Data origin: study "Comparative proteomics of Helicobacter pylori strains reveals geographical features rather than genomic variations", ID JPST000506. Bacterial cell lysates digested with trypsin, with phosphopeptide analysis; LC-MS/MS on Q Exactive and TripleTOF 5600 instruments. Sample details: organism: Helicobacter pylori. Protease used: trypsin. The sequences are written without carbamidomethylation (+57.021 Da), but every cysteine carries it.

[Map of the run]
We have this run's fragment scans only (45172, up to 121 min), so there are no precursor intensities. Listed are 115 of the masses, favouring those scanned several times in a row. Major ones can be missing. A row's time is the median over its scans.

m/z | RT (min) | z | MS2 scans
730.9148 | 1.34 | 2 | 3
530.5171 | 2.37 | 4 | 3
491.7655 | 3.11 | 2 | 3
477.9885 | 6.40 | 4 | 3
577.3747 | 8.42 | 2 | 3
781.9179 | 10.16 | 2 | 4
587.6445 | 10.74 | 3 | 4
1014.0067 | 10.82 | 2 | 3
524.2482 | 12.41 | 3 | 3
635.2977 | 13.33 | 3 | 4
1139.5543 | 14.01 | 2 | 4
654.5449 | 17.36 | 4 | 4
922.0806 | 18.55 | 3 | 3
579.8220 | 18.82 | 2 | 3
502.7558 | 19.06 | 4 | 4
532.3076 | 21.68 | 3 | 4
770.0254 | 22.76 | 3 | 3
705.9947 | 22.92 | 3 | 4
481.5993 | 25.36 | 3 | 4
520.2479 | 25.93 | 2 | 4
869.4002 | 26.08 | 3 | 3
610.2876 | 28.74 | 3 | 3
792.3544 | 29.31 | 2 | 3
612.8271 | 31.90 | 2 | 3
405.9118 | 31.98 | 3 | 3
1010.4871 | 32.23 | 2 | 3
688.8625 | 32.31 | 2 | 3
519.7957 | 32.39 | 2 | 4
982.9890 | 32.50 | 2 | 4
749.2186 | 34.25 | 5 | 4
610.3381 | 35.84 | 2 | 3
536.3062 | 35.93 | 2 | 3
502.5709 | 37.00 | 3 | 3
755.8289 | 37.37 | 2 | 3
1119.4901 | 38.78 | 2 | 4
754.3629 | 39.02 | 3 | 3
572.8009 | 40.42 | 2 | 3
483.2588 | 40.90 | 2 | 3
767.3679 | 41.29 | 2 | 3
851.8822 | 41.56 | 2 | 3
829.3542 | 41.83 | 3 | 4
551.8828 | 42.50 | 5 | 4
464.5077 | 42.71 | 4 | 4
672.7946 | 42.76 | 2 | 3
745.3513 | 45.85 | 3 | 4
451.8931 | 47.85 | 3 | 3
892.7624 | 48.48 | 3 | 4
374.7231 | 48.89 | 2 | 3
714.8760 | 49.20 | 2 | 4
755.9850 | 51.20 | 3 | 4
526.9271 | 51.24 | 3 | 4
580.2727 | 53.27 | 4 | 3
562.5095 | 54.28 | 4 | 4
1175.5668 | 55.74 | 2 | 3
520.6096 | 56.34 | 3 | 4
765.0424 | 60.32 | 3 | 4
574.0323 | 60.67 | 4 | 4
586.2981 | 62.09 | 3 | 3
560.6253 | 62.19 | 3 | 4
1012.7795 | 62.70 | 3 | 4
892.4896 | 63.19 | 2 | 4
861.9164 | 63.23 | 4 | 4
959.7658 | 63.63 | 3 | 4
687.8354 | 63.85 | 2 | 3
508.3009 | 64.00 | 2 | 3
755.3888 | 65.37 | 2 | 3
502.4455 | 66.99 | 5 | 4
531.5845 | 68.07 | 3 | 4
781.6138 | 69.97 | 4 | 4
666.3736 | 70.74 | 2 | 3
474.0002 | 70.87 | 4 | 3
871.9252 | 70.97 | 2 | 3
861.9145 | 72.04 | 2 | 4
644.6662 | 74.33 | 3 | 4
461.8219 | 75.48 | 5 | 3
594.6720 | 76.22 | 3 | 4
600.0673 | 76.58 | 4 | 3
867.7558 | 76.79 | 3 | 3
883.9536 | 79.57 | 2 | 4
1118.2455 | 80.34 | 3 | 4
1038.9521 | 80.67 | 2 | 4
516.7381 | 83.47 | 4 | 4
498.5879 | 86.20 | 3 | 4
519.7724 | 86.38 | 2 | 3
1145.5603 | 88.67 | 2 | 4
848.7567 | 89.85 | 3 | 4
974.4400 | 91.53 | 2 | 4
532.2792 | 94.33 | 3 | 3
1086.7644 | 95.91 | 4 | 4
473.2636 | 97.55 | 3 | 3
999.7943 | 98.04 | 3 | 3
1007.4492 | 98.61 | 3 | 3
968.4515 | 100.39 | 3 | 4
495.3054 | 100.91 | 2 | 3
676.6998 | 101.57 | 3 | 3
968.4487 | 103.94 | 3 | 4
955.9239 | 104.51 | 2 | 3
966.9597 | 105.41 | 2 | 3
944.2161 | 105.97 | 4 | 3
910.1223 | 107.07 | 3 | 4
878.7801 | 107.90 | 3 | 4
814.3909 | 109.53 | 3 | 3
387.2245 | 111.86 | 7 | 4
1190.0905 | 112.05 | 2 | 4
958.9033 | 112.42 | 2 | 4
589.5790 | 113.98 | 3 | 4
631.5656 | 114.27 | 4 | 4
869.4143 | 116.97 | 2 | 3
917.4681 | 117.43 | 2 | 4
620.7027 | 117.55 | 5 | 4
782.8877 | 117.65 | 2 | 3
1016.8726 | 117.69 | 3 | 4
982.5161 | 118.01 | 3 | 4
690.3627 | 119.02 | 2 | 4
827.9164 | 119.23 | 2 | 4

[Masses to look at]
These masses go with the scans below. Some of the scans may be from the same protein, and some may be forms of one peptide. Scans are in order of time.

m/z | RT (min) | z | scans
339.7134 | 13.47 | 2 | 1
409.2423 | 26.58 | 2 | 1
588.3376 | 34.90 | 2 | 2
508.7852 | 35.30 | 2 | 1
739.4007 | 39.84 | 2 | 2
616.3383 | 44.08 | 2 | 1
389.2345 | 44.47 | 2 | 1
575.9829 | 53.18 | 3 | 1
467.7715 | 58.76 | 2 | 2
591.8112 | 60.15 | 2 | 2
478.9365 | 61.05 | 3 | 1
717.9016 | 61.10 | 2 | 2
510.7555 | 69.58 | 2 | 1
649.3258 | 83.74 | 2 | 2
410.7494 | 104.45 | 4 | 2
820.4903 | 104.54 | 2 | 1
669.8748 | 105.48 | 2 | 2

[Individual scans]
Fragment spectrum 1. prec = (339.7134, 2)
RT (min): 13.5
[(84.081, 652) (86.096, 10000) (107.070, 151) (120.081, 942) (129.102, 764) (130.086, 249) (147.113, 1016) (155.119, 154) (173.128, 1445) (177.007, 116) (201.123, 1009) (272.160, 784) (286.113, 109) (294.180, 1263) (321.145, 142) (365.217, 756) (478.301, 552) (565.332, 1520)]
Peptide matches: no peptide assigned

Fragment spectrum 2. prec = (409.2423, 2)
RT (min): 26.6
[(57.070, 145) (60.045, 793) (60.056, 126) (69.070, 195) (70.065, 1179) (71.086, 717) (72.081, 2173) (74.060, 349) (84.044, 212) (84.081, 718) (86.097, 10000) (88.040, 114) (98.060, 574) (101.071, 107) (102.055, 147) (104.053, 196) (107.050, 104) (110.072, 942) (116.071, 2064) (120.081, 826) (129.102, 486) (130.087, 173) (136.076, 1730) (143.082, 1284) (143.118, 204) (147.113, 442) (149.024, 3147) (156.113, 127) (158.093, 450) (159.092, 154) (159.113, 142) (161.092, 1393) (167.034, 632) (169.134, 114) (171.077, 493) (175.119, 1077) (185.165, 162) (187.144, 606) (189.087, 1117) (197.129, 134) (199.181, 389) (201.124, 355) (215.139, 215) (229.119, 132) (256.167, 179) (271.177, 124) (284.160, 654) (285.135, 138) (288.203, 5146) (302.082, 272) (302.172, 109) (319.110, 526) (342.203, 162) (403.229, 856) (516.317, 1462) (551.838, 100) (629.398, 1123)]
Peptide matches:
  STILDLR	0.99
Protein: ABC transporter ATP-binding protein (EGW01_04955, A0A2A6T1R5)
Fragment ions:
175.119	y1
288.203	y2
403.229	y3
516.317	y4
629.398	y5
189.087	b2
302.172	b3
158.093	y1-NH3
271.177	y2-NH3
171.077	b2-H2O
284.160	b3-H2O
60.045	a1
161.092	a2
187.144	int(TI-CO)
197.129	int(TI-H2O)
201.124	int(LD-CO)
215.139	int(TI)
229.119	int(LD)
342.203	int(ILD)
74.060	imm. T
86.097	imm. L/I
88.040	imm. D

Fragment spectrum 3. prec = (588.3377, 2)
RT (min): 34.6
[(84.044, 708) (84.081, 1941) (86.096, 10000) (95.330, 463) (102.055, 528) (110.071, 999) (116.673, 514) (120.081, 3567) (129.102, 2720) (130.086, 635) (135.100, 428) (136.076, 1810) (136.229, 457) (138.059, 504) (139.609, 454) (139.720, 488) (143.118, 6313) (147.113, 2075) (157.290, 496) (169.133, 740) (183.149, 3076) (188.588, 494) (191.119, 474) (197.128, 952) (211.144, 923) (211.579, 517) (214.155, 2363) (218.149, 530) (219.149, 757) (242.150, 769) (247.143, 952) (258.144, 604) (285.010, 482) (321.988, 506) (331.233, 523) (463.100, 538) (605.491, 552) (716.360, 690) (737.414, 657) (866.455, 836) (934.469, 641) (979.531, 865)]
Peptide matches:
  VPLETSAFIAK	0.99
Protein: DNA polymerase I (polA, P56105)
Fragment ions:
147.113	y1
218.149	y2
331.233	y3
737.414	y7
866.455	y8
979.531	y9
197.128	b2
129.102	y1-H2O
130.086	y1-NH3
169.133	a2
84.044	imm. E-H2O
84.081	imm. K-NH3
86.096	imm. L/I
102.055	imm. E
120.081	imm. F

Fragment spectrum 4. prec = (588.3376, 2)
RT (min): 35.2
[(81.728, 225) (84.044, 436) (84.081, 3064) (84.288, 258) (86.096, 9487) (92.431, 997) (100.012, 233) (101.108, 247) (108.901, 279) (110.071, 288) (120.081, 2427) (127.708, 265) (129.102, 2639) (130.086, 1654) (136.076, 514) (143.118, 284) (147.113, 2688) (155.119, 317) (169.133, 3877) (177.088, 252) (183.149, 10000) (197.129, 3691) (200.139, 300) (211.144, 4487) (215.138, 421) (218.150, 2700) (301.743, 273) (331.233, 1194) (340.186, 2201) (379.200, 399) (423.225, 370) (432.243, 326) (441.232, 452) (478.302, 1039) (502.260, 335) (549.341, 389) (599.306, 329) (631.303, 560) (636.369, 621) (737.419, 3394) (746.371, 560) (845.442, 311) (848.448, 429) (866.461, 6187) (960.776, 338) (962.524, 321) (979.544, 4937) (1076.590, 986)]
The same precursor as scan 3. The peaks in common include scan 3's b2, y1, y2, y3, y7, y8 and y9.
Peptide matches:
  VPLETSAFIAK	0.99
Protein: DNA polymerase I (polA, P56105)
Fragment ions:
147.113	y1
218.150	y2
331.233	y3
478.302	y4
549.341	y5
636.369	y6
737.419	y7
866.461	y8
979.544	y9
1076.590	y10
197.129	b2
845.442	b8
129.102	y1-H2O
130.086	y1-NH3
200.139	y2-H2O
848.448	y8-H2O
962.524	y9-NH3
169.133	a2
183.149	int(PL-CO)
211.144	int(PL)
340.186	int(PLE)
441.232	int(PLET)
599.306	int(PLETSA)
84.044	imm. E-H2O
84.081	imm. K-NH3
86.096	imm. L/I
101.108	imm. K
120.081	imm. F

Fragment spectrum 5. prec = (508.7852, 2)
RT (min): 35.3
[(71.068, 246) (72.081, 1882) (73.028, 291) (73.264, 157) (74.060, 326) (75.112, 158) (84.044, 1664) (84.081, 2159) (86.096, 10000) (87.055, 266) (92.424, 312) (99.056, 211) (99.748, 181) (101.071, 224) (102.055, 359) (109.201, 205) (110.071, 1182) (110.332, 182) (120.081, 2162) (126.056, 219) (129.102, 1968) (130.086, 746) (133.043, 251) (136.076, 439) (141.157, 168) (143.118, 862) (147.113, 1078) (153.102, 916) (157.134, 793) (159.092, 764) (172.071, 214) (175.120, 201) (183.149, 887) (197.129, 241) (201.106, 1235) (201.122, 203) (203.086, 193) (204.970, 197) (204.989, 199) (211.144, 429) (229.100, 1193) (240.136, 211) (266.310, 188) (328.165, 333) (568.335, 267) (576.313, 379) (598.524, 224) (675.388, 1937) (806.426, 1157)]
Peptide matches:
  LPMVICGVK	0.70
Protein: ABC transporter ATP-binding protein (EGW01_04955, A0A2A6T1R5), if the peptide is right
Fragment ions:
147.113	y1
576.313	y5
675.388	y6
806.426	y7
211.144	b2
129.102	y1-H2O
130.086	y1-NH3
183.149	a2
201.106	int(PM-CO)
229.100	int(PM)
72.081	imm. V
84.081	imm. K-NH3
86.096	imm. L/I
133.043	imm. C(cam)

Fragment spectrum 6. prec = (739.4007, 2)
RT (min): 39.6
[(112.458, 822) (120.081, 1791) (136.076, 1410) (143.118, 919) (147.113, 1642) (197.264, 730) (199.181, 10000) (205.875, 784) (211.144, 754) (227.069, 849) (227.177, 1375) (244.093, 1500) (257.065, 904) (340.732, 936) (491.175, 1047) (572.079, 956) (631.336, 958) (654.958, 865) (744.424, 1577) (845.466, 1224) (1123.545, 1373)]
Peptide matches:
  LIQDYTIEQNIK	0.99
Protein: ABC transporter ATP-binding protein (EGW01_04955, A0A2A6T1R5)
Fragment ions:
147.113	y1
631.336	y5
744.424	y6
845.466	y7
1123.545	y9
227.177	b2
199.181	a2
244.093	int(QD)
136.076	imm. Y

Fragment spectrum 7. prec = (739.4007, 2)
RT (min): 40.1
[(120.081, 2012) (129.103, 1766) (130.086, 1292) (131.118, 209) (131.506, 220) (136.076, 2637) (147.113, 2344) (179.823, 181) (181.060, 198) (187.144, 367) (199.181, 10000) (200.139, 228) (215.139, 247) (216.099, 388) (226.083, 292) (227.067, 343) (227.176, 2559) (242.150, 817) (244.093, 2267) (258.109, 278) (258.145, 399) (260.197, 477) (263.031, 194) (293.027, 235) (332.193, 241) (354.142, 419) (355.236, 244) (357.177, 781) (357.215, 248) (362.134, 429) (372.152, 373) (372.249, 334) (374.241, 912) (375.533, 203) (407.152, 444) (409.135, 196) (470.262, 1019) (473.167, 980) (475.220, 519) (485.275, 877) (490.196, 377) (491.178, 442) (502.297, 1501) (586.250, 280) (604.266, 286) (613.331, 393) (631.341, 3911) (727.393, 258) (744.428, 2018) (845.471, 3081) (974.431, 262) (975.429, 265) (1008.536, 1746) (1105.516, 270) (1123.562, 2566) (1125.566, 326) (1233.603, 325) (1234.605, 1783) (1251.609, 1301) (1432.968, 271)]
The same precursor as scan 6. Recurring here: that scan's b2, y1, y5, y6, y7 and y9.
Peptide matches:
  LIQDYTIEQNIK	0.99
Protein: ABC transporter ATP-binding protein (EGW01_04955, A0A2A6T1R5)
Fragment ions:
147.113	y1
260.197	y2
374.241	y3
502.297	y4
631.341	y5
744.428	y6
845.471	y7
1008.536	y8
1123.562	y9
1251.609	y10
227.176	b2
355.236	b3
470.262	b4
129.103	y1-H2O
130.086	y1-NH3
357.215	y3-NH3
485.275	y4-NH3
613.331	y5-H2O
727.393	y6-NH3
1233.603	y10-H2O
1234.605	y10-NH3
199.181	a2
187.144	int(TI-CO)
215.139	int(TI)
216.099	int(QD-CO)
242.150	int(IQ)
244.093	int(QD)
258.109	int(EQ)
354.142	int(EQN-H2O)
357.177	int(IQD)
372.152	int(EQN)
136.076	imm. Y

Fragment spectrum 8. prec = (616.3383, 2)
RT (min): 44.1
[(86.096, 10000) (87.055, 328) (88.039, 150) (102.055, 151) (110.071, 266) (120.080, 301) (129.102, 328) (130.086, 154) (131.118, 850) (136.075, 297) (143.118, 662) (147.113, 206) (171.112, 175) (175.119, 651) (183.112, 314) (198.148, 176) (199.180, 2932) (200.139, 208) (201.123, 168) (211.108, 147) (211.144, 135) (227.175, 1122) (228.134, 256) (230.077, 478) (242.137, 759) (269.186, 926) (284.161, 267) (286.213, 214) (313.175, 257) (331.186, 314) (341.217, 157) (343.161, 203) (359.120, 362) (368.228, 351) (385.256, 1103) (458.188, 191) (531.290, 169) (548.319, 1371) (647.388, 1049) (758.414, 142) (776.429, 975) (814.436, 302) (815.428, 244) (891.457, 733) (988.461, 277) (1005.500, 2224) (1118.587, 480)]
Peptide matches:
  ILNDEVYPLR	0.99
Protein: DNA polymerase I (polA, P56105)
Fragment ions:
175.119	y1
385.256	y3
548.319	y4
647.388	y5
776.429	y6
891.457	y7
1005.500	y8
1118.587	y9
227.175	b2
341.217	b3
368.228	y3-NH3
531.290	y4-NH3
758.414	y6-H2O
199.180	a2
200.139	int(LN-CO)
211.144	int(PL)
228.134	int(LN)
230.077	int(ND)
343.161	int(LND)
359.120	int(NDE)
458.188	int(NDEV)
86.096	imm. L/I
87.055	imm. N
88.039	imm. D
102.055	imm. E
136.075	imm. Y

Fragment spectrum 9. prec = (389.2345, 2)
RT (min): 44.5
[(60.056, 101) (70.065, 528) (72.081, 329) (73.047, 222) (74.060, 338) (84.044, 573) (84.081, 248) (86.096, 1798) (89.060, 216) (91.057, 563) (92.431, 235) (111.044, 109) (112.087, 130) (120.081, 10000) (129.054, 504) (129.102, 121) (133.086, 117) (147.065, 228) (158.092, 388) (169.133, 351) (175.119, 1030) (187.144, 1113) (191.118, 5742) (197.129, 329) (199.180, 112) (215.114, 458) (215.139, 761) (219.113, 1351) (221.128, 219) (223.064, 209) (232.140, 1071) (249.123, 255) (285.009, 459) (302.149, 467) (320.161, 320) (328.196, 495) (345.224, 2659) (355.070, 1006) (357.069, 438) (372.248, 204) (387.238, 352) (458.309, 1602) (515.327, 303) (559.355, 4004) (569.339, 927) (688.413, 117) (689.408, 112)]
Peptide matches:
  AFTLLGR	0.99
Protein: DNA polymerase I (polA, P56105)
Fragment ions:
175.119	y1
232.140	y2
345.224	y3
458.309	y4
559.355	y5
219.113	b2
320.161	b3
158.092	y1-NH3
215.114	y2-NH3
328.196	y3-NH3
688.413	y6-H2O
302.149	b3-H2O
191.118	a2
187.144	int(TL-CO)
197.129	int(TL-H2O)
215.139	int(TL)
221.128	int(FT-CO)
249.123	int(FT)
74.060	imm. T
86.096	imm. L/I
112.087	imm. R-NH3
120.081	imm. F

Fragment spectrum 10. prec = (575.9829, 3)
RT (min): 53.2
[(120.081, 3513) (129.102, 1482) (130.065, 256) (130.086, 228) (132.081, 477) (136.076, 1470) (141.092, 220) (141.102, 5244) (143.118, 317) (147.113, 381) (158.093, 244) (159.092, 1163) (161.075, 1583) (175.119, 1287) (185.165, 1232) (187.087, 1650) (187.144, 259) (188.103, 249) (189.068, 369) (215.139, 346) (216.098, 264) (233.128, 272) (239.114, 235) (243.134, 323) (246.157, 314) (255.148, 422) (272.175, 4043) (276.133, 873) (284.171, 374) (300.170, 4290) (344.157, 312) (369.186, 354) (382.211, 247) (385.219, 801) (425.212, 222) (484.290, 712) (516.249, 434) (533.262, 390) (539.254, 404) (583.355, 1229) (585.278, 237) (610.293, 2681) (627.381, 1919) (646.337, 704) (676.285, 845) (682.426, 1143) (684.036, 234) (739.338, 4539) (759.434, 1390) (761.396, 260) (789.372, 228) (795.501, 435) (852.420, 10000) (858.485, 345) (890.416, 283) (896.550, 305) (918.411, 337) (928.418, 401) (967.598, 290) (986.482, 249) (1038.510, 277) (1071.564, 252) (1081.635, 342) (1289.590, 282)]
Peptide matches:
  GMNTQLNATIVVVTHK	0.90
Protein: ABC transporter ATP-binding protein (EGW01_04955, A0A2A6T1R5)
Fragment ions:
147.113	y1
284.171	y2
385.219	y3
484.290	y4
583.355	y5
682.426	y6
795.501	y7
896.550	y8
967.598	y9
1081.635	y10
189.068	b2
129.102	y1-H2O
130.086	y1-NH3
161.075	a2

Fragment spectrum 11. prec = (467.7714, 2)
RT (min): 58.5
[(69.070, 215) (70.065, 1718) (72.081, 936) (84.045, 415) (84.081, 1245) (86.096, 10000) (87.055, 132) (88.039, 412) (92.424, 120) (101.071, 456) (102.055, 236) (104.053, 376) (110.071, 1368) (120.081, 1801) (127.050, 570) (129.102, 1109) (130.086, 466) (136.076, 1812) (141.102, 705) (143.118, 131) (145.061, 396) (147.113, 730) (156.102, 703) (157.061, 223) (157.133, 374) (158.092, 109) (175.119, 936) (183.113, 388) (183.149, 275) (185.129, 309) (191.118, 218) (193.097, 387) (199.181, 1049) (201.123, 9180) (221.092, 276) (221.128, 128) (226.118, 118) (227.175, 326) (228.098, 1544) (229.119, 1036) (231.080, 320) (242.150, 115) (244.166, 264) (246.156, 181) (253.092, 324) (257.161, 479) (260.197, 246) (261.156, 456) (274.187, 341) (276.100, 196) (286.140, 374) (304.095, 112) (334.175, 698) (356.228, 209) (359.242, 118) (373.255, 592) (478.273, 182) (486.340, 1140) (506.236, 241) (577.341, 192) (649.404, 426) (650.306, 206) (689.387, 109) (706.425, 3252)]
Peptide matches:
  DIGYLVVR	0.99
Protein: Methionine import ATP-binding protein MetN (metN, Q9ZJ34)
Fragment ions:
175.119	y1
274.187	y2
373.255	y3
486.340	y4
649.404	y5
706.425	y6
229.119	b2
286.140	b3
158.092	y1-NH3
257.161	y2-NH3
356.228	y3-NH3
88.039	a1
201.123	a2
193.097	int(GY-CO)
221.092	int(GY)
334.175	int(IGY)
72.081	imm. V
86.096	imm. L/I
136.076	imm. Y

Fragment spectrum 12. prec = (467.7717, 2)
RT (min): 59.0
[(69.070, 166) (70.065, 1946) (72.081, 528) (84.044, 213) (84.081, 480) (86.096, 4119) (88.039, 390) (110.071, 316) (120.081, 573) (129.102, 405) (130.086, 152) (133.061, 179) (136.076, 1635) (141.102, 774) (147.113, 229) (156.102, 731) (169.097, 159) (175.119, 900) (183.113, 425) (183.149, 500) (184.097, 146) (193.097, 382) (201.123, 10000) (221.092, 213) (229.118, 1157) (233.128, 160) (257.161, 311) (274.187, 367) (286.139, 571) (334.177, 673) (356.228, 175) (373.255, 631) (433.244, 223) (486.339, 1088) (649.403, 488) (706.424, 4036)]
Same precursor as scan 11. Recurring here: that scan's b2, b3, y1, y2, y3, y4, y5 and y6.
Peptide matches:
  DIGYLVVR	0.99
Protein: Methionine import ATP-binding protein MetN (metN, Q9ZJ34)
Fragment ions:
175.119	y1
274.187	y2
373.255	y3
486.339	y4
649.403	y5
706.424	y6
229.118	b2
286.139	b3
257.161	y2-NH3
356.228	y3-NH3
88.039	a1
201.123	a2
193.097	int(GY-CO)
221.092	int(GY)
334.177	int(IGY)
433.244	int(GYLV)
72.081	imm. V
86.096	imm. L/I
136.076	imm. Y

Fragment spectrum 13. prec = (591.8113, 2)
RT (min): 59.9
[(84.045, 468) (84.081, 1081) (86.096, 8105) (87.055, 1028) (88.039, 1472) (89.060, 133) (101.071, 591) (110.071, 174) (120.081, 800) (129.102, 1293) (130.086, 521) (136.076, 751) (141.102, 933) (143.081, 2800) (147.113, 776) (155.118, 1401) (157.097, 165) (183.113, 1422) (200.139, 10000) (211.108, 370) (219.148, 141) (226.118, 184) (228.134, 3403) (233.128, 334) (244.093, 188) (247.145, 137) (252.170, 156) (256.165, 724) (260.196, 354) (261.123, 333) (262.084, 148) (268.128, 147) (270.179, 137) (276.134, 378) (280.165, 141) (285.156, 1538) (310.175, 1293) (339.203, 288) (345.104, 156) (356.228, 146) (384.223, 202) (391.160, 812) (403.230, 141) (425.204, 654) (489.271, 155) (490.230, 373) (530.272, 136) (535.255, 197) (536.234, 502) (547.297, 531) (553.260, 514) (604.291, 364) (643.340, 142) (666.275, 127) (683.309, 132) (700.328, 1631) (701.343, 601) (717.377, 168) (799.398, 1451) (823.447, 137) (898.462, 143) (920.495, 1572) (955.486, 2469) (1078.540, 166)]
Peptide matches:
  NIGVVFQDYK	0.99
Protein: ABC transporter ATP-binding protein (EGW01_04955, A0A2A6T1R5)
Fragment ions:
147.113	y1
310.175	y2
425.204	y3
553.260	y4
700.328	y5
799.398	y6
898.462	y7
955.486	y8
228.134	b2
285.156	b3
384.223	b4
129.102	y1-H2O
130.086	y1-NH3
535.255	y4-H2O
536.234	y4-NH3
683.309	y5-NH3
211.108	b2-NH3
268.128	b3-NH3
87.055	a1
200.139	a2
356.228	a4
157.097	int(GV)
219.148	int(VF-CO)
244.093	int(QD)
247.145	int(VF)
256.165	int(GVV)
270.179	int(IGV)
276.134	int(FQ)
391.160	int(FQD)
403.230	int(GVVF)
490.230	int(VFQD)
84.045	imm. Q-NH3
84.081	imm. K-NH3
86.096	imm. L/I
88.039	imm. D
101.071	imm. Q
120.081	imm. F
136.076	imm. Y

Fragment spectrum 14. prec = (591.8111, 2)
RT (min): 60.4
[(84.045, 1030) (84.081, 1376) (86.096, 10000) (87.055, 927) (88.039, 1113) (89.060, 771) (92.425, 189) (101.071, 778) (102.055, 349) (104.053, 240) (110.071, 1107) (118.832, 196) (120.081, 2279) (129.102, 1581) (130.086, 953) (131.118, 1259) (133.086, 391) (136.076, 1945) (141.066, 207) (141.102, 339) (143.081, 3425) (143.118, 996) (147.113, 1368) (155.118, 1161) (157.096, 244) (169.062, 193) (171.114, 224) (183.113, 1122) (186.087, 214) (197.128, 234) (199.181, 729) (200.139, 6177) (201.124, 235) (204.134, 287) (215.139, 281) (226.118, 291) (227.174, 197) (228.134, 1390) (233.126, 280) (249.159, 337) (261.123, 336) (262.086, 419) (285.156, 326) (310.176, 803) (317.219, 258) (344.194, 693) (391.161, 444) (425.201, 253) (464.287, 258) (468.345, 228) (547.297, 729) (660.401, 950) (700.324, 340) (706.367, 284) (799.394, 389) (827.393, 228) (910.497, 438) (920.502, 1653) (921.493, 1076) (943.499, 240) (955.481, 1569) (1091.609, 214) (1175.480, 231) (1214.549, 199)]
The same precursor as scan 13. Recurring here: scan 13's b2, b3, y1, y2, y3, y5, y6 and y8.
Peptide matches:
  NIGVVFQDYK	0.99
Protein: ABC transporter ATP-binding protein (EGW01_04955, A0A2A6T1R5)
Fragment ions:
147.113	y1
310.176	y2
425.201	y3
700.324	y5
799.394	y6
955.481	y8
228.134	b2
285.156	b3
129.102	y1-H2O
130.086	y1-NH3
87.055	a1
200.139	a2
143.118	int(IG-CO)
157.096	int(GV)
171.114	int(IG)
391.161	int(FQD)
84.045	imm. Q-NH3
84.081	imm. K-NH3
86.096	imm. L/I
88.039	imm. D
101.071	imm. Q
120.081	imm. F
136.076	imm. Y

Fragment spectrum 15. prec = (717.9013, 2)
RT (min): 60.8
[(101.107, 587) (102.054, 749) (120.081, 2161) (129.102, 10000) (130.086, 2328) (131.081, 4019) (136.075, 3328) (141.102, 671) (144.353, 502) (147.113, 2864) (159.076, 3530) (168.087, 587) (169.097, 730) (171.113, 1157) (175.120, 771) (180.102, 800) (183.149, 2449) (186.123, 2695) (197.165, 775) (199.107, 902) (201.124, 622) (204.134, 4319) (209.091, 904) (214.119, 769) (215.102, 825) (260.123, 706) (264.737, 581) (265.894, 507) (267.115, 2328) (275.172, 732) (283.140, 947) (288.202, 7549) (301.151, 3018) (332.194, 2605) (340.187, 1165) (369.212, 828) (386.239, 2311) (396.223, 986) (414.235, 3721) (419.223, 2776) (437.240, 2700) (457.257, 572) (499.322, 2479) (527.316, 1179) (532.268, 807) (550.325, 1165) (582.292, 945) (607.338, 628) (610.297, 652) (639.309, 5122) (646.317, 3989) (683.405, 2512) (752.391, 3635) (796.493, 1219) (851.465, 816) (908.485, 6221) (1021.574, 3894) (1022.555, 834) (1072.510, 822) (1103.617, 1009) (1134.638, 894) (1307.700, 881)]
Peptide matches:
  KGDILGVIGYSGAGK	0.99
Protein: Methionine import ATP-binding protein MetN (metN, Q9ZJ34)
Fragment ions:
147.113	y1
204.134	y2
275.172	y3
332.194	y4
419.223	y5
582.292	y6
639.309	y7
752.391	y8
851.465	y9
908.485	y10
1021.574	y11
1134.638	y12
186.123	b2
301.151	b3
414.235	b4
527.316	b5
683.405	b7
796.493	b8
1103.617	b11
129.102	y1-H2O
130.086	y1-NH3
169.097	b2-NH3
283.140	b3-H2O
396.223	b4-H2O
607.338	b13-H2O++
101.107	a1
386.239	a4
499.322	a5
171.113	int(LG)
136.075	imm. Y

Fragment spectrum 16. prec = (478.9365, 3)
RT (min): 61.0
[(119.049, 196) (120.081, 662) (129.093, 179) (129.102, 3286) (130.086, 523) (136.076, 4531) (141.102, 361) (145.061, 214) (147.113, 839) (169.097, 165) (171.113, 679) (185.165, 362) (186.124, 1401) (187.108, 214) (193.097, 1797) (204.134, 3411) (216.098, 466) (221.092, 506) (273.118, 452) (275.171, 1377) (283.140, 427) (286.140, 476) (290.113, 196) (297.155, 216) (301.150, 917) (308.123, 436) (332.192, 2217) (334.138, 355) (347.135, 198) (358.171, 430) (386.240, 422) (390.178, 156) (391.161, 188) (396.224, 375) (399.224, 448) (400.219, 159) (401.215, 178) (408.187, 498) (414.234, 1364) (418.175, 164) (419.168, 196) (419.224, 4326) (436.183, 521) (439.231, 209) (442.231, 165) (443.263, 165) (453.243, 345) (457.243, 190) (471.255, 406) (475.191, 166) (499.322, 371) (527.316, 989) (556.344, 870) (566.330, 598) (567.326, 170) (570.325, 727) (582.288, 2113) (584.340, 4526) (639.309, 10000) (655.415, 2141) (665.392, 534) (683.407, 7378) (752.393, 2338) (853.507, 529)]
The same neutral mass as scan 15, at another charge and at about the same time. Shared peaks include that scan's y1, y2, y3, y4, y5, y6, y7 and y8.
Peptide matches:
  KGDILGVIGYSGAGK	0.99
Protein: Methionine import ATP-binding protein MetN (metN, Q9ZJ34)
Fragment ions:
147.113	y1
204.134	y2
275.171	y3
332.192	y4
419.224	y5
582.288	y6
639.309	y7
752.393	y8
186.124	b2
301.150	b3
414.234	b4
527.316	b5
584.340	b6
683.407	b7
853.507	b9
129.102	y1-H2O
130.086	y1-NH3
187.108	y2-NH3
401.215	y5-H2O
169.097	b2-NH3
283.140	b3-H2O
396.224	b4-H2O
566.330	b6-H2O
665.392	b7-H2O
386.240	a4
499.322	a5
556.344	a6
655.415	a7
145.061	int(SG)
171.113	int(LG)
193.097	int(GY-CO)
216.098	int(SGA)
221.092	int(GY)
273.118	int(SGAG)
286.140	int(GDI)
290.113	int(GYS-H2O)
308.123	int(GYS)
399.224	int(GDIL)
136.076	imm. Y

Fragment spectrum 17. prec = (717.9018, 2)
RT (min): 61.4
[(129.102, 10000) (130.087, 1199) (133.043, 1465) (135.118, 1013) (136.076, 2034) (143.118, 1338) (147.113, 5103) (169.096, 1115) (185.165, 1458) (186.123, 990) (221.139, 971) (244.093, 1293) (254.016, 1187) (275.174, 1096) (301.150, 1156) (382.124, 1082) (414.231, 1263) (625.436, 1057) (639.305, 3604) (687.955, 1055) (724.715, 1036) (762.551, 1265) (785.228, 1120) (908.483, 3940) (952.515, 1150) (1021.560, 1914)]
The same precursor as scan 15. The peaks in common include scan 15's b2, b3, b4, y1, y3, y7, y10 and y11.
Peptide matches:
  KGDILGVIGYSGAGK	0.99
Protein: Methionine import ATP-binding protein MetN (metN, Q9ZJ34)
Fragment ions:
147.113	y1
275.174	y3
639.305	y7
908.483	y10
1021.560	y11
186.123	b2
301.150	b3
414.231	b4
129.102	y1-H2O
130.087	y1-NH3
169.096	b2-NH3
136.076	imm. Y

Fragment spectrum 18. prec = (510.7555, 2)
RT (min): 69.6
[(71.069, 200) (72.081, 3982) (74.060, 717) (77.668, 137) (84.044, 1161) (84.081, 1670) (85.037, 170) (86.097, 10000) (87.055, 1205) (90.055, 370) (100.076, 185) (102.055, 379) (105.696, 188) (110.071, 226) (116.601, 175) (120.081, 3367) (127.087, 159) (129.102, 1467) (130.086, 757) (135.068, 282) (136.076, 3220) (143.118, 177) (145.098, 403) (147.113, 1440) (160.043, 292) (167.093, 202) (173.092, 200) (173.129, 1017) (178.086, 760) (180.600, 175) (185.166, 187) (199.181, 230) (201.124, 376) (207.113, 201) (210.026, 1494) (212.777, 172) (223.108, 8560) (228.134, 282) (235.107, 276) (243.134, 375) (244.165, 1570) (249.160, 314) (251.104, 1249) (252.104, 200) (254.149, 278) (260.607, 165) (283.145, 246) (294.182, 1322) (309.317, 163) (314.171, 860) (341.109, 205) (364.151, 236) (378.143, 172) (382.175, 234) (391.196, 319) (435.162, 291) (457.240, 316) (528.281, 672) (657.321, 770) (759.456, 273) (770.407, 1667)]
Peptide matches:
  SYIEAYFK	0.99
Protein: DNA polymerase I (polA, P56105)
Fragment ions:
147.113	y1
294.182	y2
457.240	y3
528.281	y4
657.321	y5
770.407	y6
251.104	b2
129.102	y1-H2O
130.086	y1-NH3
223.108	a2
207.113	int(AY-CO)
235.107	int(AY)
243.134	int(IE)
314.171	int(IEA)
364.151	int(EAY)
382.175	int(AYF)
84.044	imm. E-H2O
84.081	imm. K-NH3
86.097	imm. L/I
102.055	imm. E
120.081	imm. F
136.076	imm. Y

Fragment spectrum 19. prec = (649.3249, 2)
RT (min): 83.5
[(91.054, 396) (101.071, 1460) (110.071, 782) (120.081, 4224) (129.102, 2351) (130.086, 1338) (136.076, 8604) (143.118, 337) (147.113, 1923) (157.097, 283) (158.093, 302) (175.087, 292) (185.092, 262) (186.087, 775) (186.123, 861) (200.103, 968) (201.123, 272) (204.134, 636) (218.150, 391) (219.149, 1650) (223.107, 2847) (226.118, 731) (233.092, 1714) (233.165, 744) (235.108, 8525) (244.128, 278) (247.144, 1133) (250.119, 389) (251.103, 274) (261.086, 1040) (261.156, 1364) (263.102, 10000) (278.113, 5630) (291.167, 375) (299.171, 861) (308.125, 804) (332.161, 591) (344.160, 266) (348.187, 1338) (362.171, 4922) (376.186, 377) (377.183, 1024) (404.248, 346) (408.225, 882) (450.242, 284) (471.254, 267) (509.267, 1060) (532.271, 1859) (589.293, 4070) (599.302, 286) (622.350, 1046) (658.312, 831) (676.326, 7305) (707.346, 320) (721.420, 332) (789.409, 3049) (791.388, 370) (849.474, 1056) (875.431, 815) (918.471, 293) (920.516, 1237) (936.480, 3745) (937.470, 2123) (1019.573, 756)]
Peptide matches:
  DFVFISGPSGSGK	0.99
Protein: ABC transporter ATP-binding protein (EGW01_04955, A0A2A6T1R5)
Fragment ions:
147.113	y1
204.134	y2
291.167	y3
348.187	y4
532.271	y6
589.293	y7
676.326	y8
789.409	y9
936.480	y10
263.102	b2
362.171	b3
129.102	y1-H2O
130.086	y1-NH3
186.123	y2-H2O
658.312	y8-H2O
918.471	y10-H2O
509.267	y11-H2O++
344.160	b3-H2O
235.108	a2
157.097	int(PS-CO)
185.092	int(PS)
201.123	int(IS)
219.149	int(FV-CO)
247.144	int(FV)
120.081	imm. F
Another precursor seems to contribute: YNVAQVITFNK, charge 2, m/z 648.85; its peaks: y2 261.156, b2 278.113, b3 377.183, y3 408.225, y6 721.420, y8 920.516

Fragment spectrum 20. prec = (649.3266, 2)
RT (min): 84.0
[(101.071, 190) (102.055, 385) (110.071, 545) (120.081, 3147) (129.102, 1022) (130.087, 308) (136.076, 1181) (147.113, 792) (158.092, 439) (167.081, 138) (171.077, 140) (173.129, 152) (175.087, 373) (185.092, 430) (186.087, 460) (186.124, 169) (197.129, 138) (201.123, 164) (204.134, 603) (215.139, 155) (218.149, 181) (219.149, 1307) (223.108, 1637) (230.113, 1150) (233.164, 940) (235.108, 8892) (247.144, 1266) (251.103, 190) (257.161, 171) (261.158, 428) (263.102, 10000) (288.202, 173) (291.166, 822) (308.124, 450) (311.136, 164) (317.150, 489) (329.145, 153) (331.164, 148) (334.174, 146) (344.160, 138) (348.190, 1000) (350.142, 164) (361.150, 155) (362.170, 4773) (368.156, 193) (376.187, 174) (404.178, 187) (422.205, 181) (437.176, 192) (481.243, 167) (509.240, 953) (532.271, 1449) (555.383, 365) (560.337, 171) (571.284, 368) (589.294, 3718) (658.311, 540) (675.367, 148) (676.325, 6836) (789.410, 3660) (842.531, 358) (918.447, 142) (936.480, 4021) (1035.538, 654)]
Same precursor as scan 19. The peaks in common include scan 19's y2, y3, y4, y6, y7, y8, y9 and y10.
Peptide matches:
  DFVFISGPSGSGK	0.99
Protein: ABC transporter ATP-binding protein (EGW01_04955, A0A2A6T1R5)
Fragment ions:
147.113	y1
204.134	y2
291.166	y3
348.190	y4
532.271	y6
589.294	y7
676.325	y8
789.410	y9
936.480	y10
1035.538	y11
263.102	b2
362.170	b3
509.240	b4
129.102	y1-H2O
130.087	y1-NH3
186.124	y2-H2O
331.164	y4-NH3
571.284	y7-H2O
658.311	y8-H2O
344.160	b3-H2O
235.108	a2
334.174	a3
481.243	a4
167.081	int(PS-H2O)
173.129	int(IS-CO)
185.092	int(PS)
201.123	int(IS)
219.149	int(FV-CO)
233.164	int(FI-CO)
247.144	int(FV)
261.158	int(FI)
329.145	int(SGPS)
120.081	imm. F

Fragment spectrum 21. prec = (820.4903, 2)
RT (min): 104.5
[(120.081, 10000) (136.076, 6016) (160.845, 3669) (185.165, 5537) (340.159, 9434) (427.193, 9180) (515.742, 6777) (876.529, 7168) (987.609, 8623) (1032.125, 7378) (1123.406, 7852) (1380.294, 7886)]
Peptide matches:
  TTHSILTLLSGIQKK	0.60
Protein: Methionine import ATP-binding protein MetN (metN, Q9ZJ34), if the peptide is right
Fragment ions:
987.609	y9
340.159	b3
427.193	b4

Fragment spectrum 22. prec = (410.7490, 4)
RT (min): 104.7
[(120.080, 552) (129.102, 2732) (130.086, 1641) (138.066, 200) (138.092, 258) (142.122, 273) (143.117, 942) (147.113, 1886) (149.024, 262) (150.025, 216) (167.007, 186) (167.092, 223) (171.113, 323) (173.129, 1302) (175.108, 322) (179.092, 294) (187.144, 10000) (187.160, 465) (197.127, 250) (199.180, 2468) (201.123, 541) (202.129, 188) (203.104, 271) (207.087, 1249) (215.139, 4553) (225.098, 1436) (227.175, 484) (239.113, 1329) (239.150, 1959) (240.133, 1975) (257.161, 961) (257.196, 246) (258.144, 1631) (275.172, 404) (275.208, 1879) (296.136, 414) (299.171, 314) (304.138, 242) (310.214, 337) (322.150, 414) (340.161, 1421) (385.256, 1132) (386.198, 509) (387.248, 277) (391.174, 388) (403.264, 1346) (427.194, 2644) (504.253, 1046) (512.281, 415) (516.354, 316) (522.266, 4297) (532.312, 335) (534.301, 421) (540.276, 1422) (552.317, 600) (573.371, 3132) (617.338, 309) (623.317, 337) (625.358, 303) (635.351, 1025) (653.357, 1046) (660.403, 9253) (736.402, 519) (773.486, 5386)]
Peptide matches:
  TTHSILTLLSGIQKK	0.99
Protein: Methionine import ATP-binding protein MetN (metN, Q9ZJ34)
Fragment ions:
147.113	y1
275.208	y2
403.264	y3
516.354	y4
573.371	y5
660.403	y6
773.486	y7
387.248	y7++
203.104	b2
340.161	b3
427.194	b4
540.276	b5
653.357	b6
534.301	b10++
129.102	y1-H2O
130.086	y1-NH3
257.196	y2-H2O
385.256	y3-H2O
322.150	b3-H2O
522.266	b5-H2O
635.351	b6-H2O
736.402	b7-H2O
175.108	a2
512.281	a5
143.117	int(GI-CO)
171.113	int(GI)
173.129	int(SI-CO)
187.144	int(LT-CO)
197.127	int(LT-H2O)
199.180	int(IL-CO)
201.123	int(SI)
207.087	int(HS-H2O)
215.139	int(LT)
225.098	int(HS)
227.175	int(IL)
239.113	int(TH)
240.133	int(LSG-H2O)
257.161	int(QK)
258.144	int(LSG)
299.171	int(GIQ)
202.129	int(SI) 13C

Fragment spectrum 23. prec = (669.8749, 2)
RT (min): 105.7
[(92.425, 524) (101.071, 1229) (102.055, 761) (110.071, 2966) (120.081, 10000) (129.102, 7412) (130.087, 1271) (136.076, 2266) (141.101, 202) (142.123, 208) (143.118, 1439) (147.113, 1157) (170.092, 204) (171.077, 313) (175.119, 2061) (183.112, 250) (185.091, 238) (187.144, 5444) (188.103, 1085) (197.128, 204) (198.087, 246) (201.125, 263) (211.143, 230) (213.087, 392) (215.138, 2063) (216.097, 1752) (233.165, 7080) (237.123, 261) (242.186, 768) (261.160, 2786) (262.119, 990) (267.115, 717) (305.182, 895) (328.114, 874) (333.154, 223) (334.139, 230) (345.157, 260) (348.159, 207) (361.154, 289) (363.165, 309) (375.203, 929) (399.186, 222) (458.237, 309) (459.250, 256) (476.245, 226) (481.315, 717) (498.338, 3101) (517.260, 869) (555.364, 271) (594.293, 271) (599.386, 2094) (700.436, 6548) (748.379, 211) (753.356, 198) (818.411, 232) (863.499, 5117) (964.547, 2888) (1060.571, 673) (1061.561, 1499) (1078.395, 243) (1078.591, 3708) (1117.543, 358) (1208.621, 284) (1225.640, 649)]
Peptide matches:
  LFNTYTTPLLR	0.99
Protein: DNA polymerase I (polA, P56105)
Fragment ions:
175.119	y1
498.338	y4
599.386	y5
700.436	y6
863.499	y7
964.547	y8
1078.591	y9
261.160	b2
375.203	b3
476.245	b4
481.315	y4-NH3
1060.571	y9-H2O
1061.561	y9-NH3
1208.621	y10-NH3
458.237	b4-H2O
233.165	a2
188.103	int(NT-CO)
198.087	int(NT-H2O)
211.143	int(PL)
216.097	int(NT)
262.119	int(FN)
345.157	int(FNT-H2O)
363.165	int(FNT)
120.081	imm. F
136.076	imm. Y

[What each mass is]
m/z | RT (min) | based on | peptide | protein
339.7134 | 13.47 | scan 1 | unknown | -
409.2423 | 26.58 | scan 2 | STILDLR | ABC transporter ATP-binding protein (A0A2A6T1R5)
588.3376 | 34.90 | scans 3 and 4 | VPLETSAFIAK | polA
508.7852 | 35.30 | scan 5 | LPMVICGVK (uncertain) | ABC transporter ATP-binding protein (A0A2A6T1R5), if the peptide is right
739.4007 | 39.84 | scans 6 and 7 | LIQDYTIEQNIK | ABC transporter ATP-binding protein (A0A2A6T1R5)
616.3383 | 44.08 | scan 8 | ILNDEVYPLR | polA
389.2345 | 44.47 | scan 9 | AFTLLGR | polA
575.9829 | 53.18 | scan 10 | GMNTQLNATIVVVTHK | ABC transporter ATP-binding protein (A0A2A6T1R5)
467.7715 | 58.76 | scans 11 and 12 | DIGYLVVR | metN
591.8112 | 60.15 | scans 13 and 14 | NIGVVFQDYK | ABC transporter ATP-binding protein (A0A2A6T1R5)
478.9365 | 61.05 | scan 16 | KGDILGVIGYSGAGK | metN
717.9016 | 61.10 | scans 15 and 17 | KGDILGVIGYSGAGK | metN
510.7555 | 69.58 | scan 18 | SYIEAYFK | polA
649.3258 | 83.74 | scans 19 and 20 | DFVFISGPSGSGK | ABC transporter ATP-binding protein (A0A2A6T1R5)
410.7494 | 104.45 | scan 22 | TTHSILTLLSGIQKK | metN
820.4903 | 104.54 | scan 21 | TTHSILTLLSGIQKK (uncertain) | metN, if the peptide is right
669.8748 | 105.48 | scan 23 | LFNTYTTPLLR | polA

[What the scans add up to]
- Scans 2, 6, 7, 10, 13, 14, 19 and 20: 5 peptides of ABC transporter ATP-binding protein (EGW01_04955, A0A2A6T1R5). These scans cover residues 32-44, 75-81, 83-104 and 185-200 of its 223 residues. Scan 5 may belong here too.
- Scans 3, 4, 8, 9, 18 and 23: 5 peptides of DNA polymerase I (polA, P56105). These scans cover residues 602-612, 749-756, 778-784 and 864-884 of its 891 residues.
- Scans 11, 12, 15, 16, 17 and 22: 3 peptides of Methionine import ATP-binding protein MetN (metN, Q9ZJ34). These scans cover residues 28-42, 173-187 and 293-300 of its 327 residues. Scan 21 may belong here too.